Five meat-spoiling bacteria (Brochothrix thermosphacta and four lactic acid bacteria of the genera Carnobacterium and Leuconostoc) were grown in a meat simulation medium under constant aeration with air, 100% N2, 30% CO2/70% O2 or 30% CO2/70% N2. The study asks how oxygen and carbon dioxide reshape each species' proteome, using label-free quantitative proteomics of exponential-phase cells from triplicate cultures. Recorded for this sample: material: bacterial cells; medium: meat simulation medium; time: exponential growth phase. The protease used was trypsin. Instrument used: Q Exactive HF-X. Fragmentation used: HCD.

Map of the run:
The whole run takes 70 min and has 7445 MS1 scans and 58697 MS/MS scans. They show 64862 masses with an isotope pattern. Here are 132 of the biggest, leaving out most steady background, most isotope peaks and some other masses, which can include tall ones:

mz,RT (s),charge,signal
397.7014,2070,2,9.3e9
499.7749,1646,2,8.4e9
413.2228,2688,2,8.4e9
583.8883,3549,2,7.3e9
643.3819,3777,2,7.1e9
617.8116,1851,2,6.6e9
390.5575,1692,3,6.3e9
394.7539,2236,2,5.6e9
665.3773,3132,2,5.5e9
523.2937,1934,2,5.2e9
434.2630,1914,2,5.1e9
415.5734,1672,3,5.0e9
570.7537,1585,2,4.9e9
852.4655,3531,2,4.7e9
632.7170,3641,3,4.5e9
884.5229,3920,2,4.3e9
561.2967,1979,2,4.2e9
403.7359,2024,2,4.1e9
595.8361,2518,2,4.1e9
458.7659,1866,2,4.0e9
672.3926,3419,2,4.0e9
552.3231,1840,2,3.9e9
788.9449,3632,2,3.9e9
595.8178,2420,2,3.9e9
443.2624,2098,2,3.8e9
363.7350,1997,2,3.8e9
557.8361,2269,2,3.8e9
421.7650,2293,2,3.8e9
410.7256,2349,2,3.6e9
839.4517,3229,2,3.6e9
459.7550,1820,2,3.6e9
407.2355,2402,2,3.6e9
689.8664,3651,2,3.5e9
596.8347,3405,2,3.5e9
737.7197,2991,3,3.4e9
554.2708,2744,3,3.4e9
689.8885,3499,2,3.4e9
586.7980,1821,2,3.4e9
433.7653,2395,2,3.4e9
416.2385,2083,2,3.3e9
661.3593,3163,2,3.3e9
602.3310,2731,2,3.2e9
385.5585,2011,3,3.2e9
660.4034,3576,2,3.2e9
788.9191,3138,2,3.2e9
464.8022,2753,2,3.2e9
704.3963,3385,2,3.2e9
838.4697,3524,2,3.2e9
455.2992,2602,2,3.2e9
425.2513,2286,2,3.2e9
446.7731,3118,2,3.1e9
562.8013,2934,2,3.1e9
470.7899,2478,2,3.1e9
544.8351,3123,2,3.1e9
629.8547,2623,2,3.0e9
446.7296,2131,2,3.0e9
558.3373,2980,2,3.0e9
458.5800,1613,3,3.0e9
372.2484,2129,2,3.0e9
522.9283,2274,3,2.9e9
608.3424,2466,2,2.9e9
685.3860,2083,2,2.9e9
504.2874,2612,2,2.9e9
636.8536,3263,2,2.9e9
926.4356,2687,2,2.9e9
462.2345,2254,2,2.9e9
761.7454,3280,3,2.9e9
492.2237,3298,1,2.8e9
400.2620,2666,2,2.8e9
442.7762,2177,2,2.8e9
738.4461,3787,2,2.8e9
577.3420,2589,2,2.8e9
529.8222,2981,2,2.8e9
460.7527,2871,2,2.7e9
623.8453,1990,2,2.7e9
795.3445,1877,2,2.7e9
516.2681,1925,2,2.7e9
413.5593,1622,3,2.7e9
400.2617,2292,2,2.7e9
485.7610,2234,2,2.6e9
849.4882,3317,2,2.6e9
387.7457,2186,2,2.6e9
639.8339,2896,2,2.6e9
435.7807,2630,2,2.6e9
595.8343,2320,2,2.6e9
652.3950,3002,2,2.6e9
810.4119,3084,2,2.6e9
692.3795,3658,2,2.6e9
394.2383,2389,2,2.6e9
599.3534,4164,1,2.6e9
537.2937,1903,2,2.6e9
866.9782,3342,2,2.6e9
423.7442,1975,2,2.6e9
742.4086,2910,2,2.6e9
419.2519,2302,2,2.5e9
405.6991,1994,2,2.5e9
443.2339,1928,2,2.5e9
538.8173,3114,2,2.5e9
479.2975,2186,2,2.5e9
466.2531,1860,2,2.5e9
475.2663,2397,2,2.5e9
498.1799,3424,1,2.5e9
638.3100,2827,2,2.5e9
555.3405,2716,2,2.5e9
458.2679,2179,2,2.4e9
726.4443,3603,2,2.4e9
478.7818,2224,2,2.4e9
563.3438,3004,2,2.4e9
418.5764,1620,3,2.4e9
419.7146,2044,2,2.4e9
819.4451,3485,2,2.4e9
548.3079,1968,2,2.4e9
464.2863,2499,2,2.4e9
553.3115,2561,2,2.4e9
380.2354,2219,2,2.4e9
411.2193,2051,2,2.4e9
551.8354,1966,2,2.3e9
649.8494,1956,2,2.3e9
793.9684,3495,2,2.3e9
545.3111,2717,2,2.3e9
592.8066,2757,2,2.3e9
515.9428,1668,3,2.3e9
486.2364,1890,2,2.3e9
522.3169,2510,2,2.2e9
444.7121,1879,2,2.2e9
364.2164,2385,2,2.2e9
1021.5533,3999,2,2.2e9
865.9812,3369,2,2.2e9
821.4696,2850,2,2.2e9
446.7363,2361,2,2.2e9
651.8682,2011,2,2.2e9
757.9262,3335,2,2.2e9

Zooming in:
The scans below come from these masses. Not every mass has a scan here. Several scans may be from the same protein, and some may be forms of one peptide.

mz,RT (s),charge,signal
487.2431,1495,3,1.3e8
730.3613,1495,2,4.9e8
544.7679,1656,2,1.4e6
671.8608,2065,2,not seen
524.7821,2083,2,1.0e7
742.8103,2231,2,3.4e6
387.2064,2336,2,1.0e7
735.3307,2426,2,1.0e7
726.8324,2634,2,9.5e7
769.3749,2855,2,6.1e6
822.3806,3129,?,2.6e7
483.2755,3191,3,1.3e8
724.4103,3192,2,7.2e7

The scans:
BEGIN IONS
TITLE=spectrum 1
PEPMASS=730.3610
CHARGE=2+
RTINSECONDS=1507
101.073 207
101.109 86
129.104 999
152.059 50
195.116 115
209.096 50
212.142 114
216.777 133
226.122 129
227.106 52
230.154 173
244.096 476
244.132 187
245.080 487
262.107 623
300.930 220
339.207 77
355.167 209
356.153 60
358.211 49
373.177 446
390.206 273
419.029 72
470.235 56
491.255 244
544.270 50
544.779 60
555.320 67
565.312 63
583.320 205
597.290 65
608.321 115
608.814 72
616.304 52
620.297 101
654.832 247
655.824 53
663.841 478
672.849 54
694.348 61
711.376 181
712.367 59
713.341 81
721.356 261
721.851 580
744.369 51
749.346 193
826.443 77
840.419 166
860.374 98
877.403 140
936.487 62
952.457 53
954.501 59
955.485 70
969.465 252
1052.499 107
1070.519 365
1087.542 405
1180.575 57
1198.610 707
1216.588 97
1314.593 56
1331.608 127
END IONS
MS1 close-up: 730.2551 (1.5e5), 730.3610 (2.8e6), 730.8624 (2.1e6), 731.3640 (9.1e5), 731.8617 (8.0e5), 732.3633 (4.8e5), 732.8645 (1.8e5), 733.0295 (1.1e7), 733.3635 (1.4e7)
Assigned peaks: imm(Q) at 101.07, a1 at 101.11, internal-TK-H2O at 212.14, b2-H2O at 226.12, b2-NH3 at 227.11, internal-TK at 230.15, y2-H2O at 244.10, b2 at 244.13, y2-NH3 at 245.08, y2 at 262.11, internal-PIQ at 339.21, b3-H2O at 355.17, b3-NH3 at 356.15, internal-TKQ at 358.21, b3 at 373.18, y3 at 390.21, b4 at 470.24, y4 at 491.26, y9²⁺ at 544.27, a5 at 555.32, b5-H2O at 565.31, b5 at 583.32, y5 at 620.30, b11-H2O²⁺ at 654.83, b11²⁺ at 663.84, b6-NH3 at 694.35, b6 at 711.38, precursor-H2O²⁺ at 721.36, precursor-NH3²⁺ at 721.85, y6 at 749.35, b7 at 840.42, y7-NH3 at 860.37, y7 at 877.40, b8 at 969.47, b9-H2O at 1052.50, b9 at 1070.52, y9 at 1087.54, b10 at 1198.61, y10 at 1216.59, y11-NH3 at 1314.59, y11 at 1331.61
Top hit: KDEPIQEETKQD (99%)

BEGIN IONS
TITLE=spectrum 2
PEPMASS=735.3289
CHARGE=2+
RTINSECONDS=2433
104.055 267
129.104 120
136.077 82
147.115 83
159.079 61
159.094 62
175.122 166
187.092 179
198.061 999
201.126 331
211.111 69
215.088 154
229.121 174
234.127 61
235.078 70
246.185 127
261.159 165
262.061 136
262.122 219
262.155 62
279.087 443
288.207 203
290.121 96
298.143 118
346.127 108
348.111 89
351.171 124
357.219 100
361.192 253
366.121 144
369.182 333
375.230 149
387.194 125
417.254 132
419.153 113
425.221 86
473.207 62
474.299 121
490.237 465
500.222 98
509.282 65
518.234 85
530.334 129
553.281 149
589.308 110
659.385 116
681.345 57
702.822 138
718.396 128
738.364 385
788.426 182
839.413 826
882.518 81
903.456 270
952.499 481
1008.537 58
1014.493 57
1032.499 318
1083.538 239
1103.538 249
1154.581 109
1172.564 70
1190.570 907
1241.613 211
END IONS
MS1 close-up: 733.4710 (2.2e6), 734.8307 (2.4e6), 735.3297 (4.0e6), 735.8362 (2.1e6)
Assigned peaks: imm(M) at 104.06, y1 at 175.12, b2-CH4SO at 215.09, b2 at 279.09, y2 at 288.21, b3-H2O at 348.11, b3 at 366.12, y3 at 417.25, y4 at 530.33, y5 at 659.39, y6 at 788.43, y7 at 903.46, y8-H2O at 1014.49, y8 at 1032.50, y9 at 1103.54, y10-H2O at 1172.56, y10 at 1190.57
Top hit: MM(ox)SAEDEEIELR as its M+1 isotope (85%) / M(ox)MSAEDEEIELR as its M+1 isotope (15%)
Too few site-determining ions to place the modification firmly.

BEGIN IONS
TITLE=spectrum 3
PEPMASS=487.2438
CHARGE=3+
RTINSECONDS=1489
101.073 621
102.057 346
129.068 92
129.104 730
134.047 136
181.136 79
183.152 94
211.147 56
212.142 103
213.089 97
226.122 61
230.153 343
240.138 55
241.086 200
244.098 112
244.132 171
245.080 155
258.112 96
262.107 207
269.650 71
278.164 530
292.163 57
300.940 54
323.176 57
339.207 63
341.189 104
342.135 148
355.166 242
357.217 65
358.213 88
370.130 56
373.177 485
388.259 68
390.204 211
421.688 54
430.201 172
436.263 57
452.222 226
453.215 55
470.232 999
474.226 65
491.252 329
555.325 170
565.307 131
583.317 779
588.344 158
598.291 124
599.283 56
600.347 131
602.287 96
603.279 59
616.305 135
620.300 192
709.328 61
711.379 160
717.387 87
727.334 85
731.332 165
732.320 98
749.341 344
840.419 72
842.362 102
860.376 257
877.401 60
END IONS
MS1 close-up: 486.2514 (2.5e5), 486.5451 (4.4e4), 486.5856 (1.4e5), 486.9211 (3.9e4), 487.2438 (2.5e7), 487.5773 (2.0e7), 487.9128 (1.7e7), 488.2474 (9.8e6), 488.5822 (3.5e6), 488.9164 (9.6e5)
The same neutral mass as scan 1, in a different charge state and at about the same time. Shared peaks include that scan's b6, b7, y2, y3, y4, y5, y6 and y7.
Assigned peaks: imm(Q) at 101.07, imm(E) at 102.06, y1 at 134.05, internal-PI-CO at 183.15, internal-PI at 211.15, internal-TK-H2O at 212.14, b2-H2O at 226.12, internal-TK at 230.15, y2-H2O at 244.10, b2 at 244.13, y2-NH3 at 245.08, internal-QE at 258.11, y2 at 262.11, b5²⁺ at 292.16, internal-PIQ at 339.21, internal-DEP at 342.14, b3-H2O at 355.17, internal-TKQ at 358.21, b3 at 373.18, y3 at 390.20, y7-H2O²⁺ at 430.20, b4-H2O at 452.22, b4 at 470.23, y4-NH3 at 474.23, y4 at 491.25, a5 at 555.33, b5-H2O at 565.31, b5 at 583.32, y5-H2O at 602.29, y5 at 620.30, b6 at 711.38, y6-H2O at 731.33, y6-NH3 at 732.32, y6 at 749.34, b7 at 840.42, y7-NH3 at 860.38, y7 at 877.40
Top hit: KDEPIQEETKQD (99%)

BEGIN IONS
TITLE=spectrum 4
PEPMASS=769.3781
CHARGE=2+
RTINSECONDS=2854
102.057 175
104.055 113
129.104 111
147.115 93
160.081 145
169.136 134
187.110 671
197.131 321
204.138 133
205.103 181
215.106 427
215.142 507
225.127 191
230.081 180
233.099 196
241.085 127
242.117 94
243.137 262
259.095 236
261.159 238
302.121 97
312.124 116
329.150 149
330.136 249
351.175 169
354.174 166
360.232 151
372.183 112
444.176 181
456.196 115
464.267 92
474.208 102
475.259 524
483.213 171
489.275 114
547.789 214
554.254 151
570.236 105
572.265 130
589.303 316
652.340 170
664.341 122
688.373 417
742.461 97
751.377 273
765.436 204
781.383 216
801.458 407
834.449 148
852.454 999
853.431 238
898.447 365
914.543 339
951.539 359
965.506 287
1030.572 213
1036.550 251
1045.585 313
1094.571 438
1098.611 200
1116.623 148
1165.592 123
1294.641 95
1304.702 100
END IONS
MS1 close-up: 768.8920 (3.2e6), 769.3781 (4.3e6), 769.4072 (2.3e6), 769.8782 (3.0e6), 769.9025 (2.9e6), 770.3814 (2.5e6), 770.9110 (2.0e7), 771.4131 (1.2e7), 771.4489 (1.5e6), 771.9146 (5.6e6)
Assigned peaks: imm(E) at 102.06, imm(M) at 104.06, y1-H2O at 129.10, y1 at 147.12, a2 at 187.11, y2 at 204.14, b2 at 215.11, b3-NH3 at 312.12, b3 at 329.15, y3 at 351.18, b4 at 444.18, y10²⁺ at 547.79, y6 at 664.34, y7 at 751.38, y8-CH4SO at 834.45, y8 at 898.45, y10-CH4SO at 1030.57, y10 at 1094.57
Top hit: DVNDPVFSAEIM(ox)GK (99%)
Probably co-isolated: ELEEALAEYEVNK/2 at m/z 768.88, with b2 at 243.14, y2 at 261.16, y3 at 360.23, b3 at 372.18, y4 at 489.28, b5 at 572.27, y5 at 652.34, y6 at 781.38, y8 at 965.51, y9 at 1036.55, y10 at 1165.59, y11 at 1294.64

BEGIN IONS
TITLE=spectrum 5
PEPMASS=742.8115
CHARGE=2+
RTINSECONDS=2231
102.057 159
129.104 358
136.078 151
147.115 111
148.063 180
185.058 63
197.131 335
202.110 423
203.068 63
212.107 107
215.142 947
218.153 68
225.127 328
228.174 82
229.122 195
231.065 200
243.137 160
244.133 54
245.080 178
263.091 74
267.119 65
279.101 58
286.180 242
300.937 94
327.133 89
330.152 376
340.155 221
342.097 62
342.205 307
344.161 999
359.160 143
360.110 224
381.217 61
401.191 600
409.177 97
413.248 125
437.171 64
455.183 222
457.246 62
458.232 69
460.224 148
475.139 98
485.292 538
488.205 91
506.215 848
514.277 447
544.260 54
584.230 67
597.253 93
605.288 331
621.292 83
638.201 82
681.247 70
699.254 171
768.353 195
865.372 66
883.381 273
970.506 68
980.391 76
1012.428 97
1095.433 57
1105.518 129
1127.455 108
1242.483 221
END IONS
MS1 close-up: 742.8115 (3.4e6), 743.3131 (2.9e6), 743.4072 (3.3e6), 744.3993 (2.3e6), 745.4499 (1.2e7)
Assigned peaks: a1 at 102.06, imm(Y) at 136.08, y1 at 148.06, internal-DD-CO at 203.07, a2 at 215.14, b2-H2O at 225.13, internal-VK at 228.17, internal-LD at 229.12, internal-DD at 231.07, b2 at 243.14, internal-KD at 244.13, y2-H2O at 245.08, y2 at 263.09, internal-DY at 279.10, b3-H2O at 340.16, internal-KDD at 359.16, y3-H2O at 360.11, b4-H2O at 455.18, internal-VKDD at 458.23, internal-DDED at 475.14, y4-H2O at 488.21, y4 at 506.22, b5-H2O at 584.23, y5 at 605.29, b6-H2O at 699.25, y6 at 768.35, y7-H2O at 865.37, y7 at 883.38, y8 at 1012.43, y9 at 1127.46, y10 at 1242.48
Top hit: ELDDEDYVKDDE (99%)

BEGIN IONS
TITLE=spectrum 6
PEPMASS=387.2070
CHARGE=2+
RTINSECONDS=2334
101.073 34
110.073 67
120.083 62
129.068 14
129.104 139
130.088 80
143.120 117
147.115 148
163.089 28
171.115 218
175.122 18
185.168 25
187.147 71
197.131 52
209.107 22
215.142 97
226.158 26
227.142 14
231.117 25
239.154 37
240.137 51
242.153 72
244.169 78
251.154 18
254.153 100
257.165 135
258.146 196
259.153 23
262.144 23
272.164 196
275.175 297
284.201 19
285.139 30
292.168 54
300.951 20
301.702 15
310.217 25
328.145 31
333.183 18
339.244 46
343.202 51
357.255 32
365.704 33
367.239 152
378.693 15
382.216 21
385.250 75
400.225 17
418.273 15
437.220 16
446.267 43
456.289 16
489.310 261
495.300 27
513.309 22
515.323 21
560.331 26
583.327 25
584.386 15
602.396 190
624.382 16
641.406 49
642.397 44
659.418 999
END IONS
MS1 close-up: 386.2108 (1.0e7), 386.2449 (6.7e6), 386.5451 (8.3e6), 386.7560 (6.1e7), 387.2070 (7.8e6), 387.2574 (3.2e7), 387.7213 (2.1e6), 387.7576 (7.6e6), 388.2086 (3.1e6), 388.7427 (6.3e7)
Assigned peaks: -
Top hit: none found

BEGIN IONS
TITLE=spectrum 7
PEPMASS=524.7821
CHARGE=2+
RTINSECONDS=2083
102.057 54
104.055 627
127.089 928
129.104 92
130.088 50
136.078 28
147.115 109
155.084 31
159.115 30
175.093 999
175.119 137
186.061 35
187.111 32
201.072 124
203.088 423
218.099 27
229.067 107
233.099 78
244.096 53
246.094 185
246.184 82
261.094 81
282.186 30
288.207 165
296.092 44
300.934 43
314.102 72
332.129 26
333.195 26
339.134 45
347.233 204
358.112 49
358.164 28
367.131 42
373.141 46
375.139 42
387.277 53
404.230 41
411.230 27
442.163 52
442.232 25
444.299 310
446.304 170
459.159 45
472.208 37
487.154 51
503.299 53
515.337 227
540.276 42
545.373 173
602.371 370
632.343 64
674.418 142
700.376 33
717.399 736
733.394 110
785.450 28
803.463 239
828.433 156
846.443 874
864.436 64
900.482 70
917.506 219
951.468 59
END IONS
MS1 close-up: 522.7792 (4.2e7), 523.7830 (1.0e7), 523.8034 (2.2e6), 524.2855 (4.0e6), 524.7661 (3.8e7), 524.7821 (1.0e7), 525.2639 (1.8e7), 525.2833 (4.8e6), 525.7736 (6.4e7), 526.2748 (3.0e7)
Assigned peaks: imm(E) at 102.06, imm(M) at 104.06, y1-H2O at 129.10, y1-NH3 at 130.09, y1 at 147.12, a2 at 218.10, b2-NH3 at 229.07, b2 at 246.09, y2 at 246.18, y3 at 347.23, b3-NH3 at 358.11, internal-EEV at 358.16, internal-NEE at 373.14, b3 at 375.14, y4 at 446.30, internal-NEEV at 472.21, b4-NH3 at 487.15, y5 at 545.37, y6 at 674.42, y7-H2O at 785.45, y7 at 803.46, y8-NH3 at 900.48, y8 at 917.51
Top hit: MNEEVVTVK (90%)
Probably co-isolated: VSMTEVAGTR/2 at m/z 525.77, with b2 at 187.11, y3 at 333.20, y4 at 404.23, y5 at 503.30, y6 at 632.34, y7 at 733.39, y8 at 864.44, y9 at 951.47

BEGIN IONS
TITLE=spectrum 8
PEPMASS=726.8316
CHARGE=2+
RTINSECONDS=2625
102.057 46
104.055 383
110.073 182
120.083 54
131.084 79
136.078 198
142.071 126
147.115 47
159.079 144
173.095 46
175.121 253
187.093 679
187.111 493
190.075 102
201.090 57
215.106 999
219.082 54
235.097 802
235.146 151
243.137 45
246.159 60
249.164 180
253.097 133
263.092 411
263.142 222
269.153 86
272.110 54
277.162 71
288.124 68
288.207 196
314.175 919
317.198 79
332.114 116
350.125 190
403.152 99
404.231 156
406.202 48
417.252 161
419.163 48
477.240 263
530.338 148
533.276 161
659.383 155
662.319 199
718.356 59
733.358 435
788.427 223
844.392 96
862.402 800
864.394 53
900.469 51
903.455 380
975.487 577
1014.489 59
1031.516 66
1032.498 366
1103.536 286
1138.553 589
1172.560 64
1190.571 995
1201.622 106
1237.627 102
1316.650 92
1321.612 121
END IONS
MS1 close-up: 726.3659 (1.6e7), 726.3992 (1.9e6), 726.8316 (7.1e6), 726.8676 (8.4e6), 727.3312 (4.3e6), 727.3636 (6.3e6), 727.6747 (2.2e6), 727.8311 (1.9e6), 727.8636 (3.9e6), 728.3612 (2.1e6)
Assigned peaks: imm(E) at 102.06, imm(M) at 104.06, y1 at 175.12, a2 at 235.10, b2 at 263.09, internal-SAE at 288.12, y2 at 288.21, b3-H2O at 332.11, b3 at 350.13, b4-H2O at 403.15, y3 at 417.25, internal-MSAE at 419.16, y4 at 530.34, y5 at 659.38, y6 at 788.43, y7 at 903.46, y8-H2O at 1014.49, y8 at 1032.50, y9 at 1103.54, y10-H2O at 1172.56, y10 at 1190.57, y11 at 1321.61
Top hit: MMSAEDEEIELR (99%)
Probably co-isolated: DVVYIEAEESAAR/2 at m/z 726.37, with b2 at 215.11, y2 at 246.16, b3 at 314.18, y3 at 317.20, y4 at 404.23, b4 at 477.24, y5 at 533.28, y6 at 662.32, y7 at 733.36, y8 at 862.40, y9 at 975.49, y10 at 1138.55, y11 at 1237.63

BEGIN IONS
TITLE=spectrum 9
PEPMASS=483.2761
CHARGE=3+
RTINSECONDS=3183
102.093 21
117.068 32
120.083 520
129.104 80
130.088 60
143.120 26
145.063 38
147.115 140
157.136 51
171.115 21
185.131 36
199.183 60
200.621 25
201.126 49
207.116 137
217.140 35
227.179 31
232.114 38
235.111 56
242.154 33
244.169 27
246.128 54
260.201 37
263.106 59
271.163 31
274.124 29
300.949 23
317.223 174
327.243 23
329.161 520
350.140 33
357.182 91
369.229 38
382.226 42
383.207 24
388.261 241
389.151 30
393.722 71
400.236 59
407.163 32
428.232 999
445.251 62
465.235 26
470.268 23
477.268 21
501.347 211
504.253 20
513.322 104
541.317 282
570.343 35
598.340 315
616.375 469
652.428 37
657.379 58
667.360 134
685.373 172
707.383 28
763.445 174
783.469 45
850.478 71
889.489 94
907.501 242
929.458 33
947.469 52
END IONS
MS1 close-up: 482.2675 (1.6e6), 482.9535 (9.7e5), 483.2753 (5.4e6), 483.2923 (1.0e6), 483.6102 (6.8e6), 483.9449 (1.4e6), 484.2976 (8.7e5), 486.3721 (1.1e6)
Assigned peaks: internal-GS-CO at 117.07, imm(F) at 120.08, y1-H2O at 129.10, y1-NH3 at 130.09, internal-LG-CO at 143.12, internal-GS at 145.06, y1 at 147.12, internal-IA-CO at 157.14, internal-LG at 171.12, internal-IA at 185.13, internal-SF-CO at 207.12, internal-SF at 235.11, internal-IAG at 242.15, y2 at 260.20, internal-FD at 263.11, b5²⁺ at 271.16, y3 at 317.22, b3 at 329.16, internal-SFD at 350.14, internal-DIAG at 357.18, y7²⁺ at 382.23, y4 at 388.26, a4 at 400.24, internal-GSFD at 407.16, b4 at 428.23, y9-H2O²⁺ at 445.25, b9-H2O²⁺ at 465.24, precursor-H2O³⁺ at 477.27, y5 at 501.35, a5 at 513.32, b5 at 541.32, a6 at 570.34, b6 at 598.34, y6 at 616.38, a7 at 657.38, b7-H2O at 667.36, b7 at 685.37, y7 at 763.45, y8 at 850.48, y9-H2O at 889.49, y9 at 907.50, b9-H2O at 929.46, b9 at 947.47
Top hit: RGDVLGSFDIAGIK (99%)

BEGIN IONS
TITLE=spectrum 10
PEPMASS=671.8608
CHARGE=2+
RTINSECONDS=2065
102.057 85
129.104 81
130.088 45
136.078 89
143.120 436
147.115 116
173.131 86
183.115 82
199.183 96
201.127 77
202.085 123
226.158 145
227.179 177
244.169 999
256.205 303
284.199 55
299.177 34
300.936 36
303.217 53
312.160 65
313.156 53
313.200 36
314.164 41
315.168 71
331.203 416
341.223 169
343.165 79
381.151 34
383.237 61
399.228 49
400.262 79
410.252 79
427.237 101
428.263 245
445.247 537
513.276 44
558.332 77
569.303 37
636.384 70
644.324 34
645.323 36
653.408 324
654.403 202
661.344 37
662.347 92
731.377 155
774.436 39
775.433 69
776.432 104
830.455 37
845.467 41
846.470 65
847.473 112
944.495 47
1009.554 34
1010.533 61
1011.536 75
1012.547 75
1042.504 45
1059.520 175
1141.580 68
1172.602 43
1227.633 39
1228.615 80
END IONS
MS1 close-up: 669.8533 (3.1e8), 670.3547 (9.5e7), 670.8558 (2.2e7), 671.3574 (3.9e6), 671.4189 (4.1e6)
Assigned peaks: imm(E) at 102.06, y1-H2O at 129.10, y1-NH3 at 130.09, a1 at 143.12, y1 at 147.12, a2 at 256.21, b2 at 284.20, b3 at 399.23, b4 at 513.28, y7 at 731.38, y8 at 830.46, y9 at 944.50, y10-NH3 at 1042.50, y10 at 1059.52, y11 at 1172.60
Top hit: (cam)-IIDNVGGEQNVK (75%) / another sequence or form (25%)

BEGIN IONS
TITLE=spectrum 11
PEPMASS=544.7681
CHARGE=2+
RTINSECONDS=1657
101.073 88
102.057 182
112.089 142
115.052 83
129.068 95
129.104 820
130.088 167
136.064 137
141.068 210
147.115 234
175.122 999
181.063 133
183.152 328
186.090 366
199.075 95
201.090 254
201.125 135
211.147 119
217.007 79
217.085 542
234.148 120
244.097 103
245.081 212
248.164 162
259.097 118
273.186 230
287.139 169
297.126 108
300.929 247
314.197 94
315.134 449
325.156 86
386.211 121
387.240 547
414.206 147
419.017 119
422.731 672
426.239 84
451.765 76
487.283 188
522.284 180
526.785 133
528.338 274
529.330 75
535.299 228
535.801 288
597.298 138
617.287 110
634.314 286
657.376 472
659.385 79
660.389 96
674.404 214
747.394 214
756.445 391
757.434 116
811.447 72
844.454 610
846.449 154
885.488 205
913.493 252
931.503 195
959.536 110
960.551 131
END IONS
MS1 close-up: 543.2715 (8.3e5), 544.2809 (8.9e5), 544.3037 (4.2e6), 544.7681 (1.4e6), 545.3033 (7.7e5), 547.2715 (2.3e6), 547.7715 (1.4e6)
Assigned peaks: imm(Q) at 101.07, imm(E) at 102.06, y1-H2O at 129.10, y1-NH3 at 130.09, y1 at 147.12, a2 at 217.09, b2 at 245.08, y2 at 248.16, y7²⁺ at 422.73, internal-PIQEE at 597.30, y5-NH3 at 617.29, y5 at 634.31, y6 at 747.39, y7 at 844.45
Top hit: DEPIQEETK (99%)

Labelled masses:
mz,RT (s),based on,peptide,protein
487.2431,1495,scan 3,KDEPIQEETKQD,rpoB
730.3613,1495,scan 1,KDEPIQEETKQD,rpoB
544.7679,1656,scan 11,DEPIQEETK,rpoB
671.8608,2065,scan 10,(cam)-IIDNVGGEQNVK (uncertain),"PTS beta-glucoside transporter subunit EIIBCA (A0A1D2LFM2), if the peptide is right"
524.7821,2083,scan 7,MNEEVVTVK,PTS beta-glucoside transporter subunit EIIBCA (A0A1D2LFM2)
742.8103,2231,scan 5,ELDDEDYVKDDE,rpoB
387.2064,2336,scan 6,unlabelled,-
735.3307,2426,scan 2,MM(ox)SAEDEEIELR as its M+1 isotope (site uncertain),rpoB
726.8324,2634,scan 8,MMSAEDEEIELR,rpoB
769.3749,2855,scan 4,DVNDPVFSAEIM(ox)GK,PTS beta-glucoside transporter subunit EIIBCA (A0A1D2LFM2)
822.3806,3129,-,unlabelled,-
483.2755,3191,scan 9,RGDVLGSFDIAGIK,PTS beta-glucoside transporter subunit EIIBCA (A0A1D2LFM2)
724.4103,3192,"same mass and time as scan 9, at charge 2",RGDVLGSFDIAGIK,PTS beta-glucoside transporter subunit EIIBCA (A0A1D2LFM2)

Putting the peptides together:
- Scans 1, 2, 3, 5, 8 and 11: 4 peptides of DNA-directed RNA polymerase subunit beta (rpoB, A0A1D2JV75). These scans cover residues 1142-1165 and 1175-1186 of its 1186 residues.
- Scans 4, 7 and 9: 3 peptides of PTS beta-glucoside transporter subunit EIIBCA (CNY62_04810, A0A1D2LFM2). These scans cover residues 489-502, 569-582 and 614-622 of its 622 residues. Scan 10 may belong here too.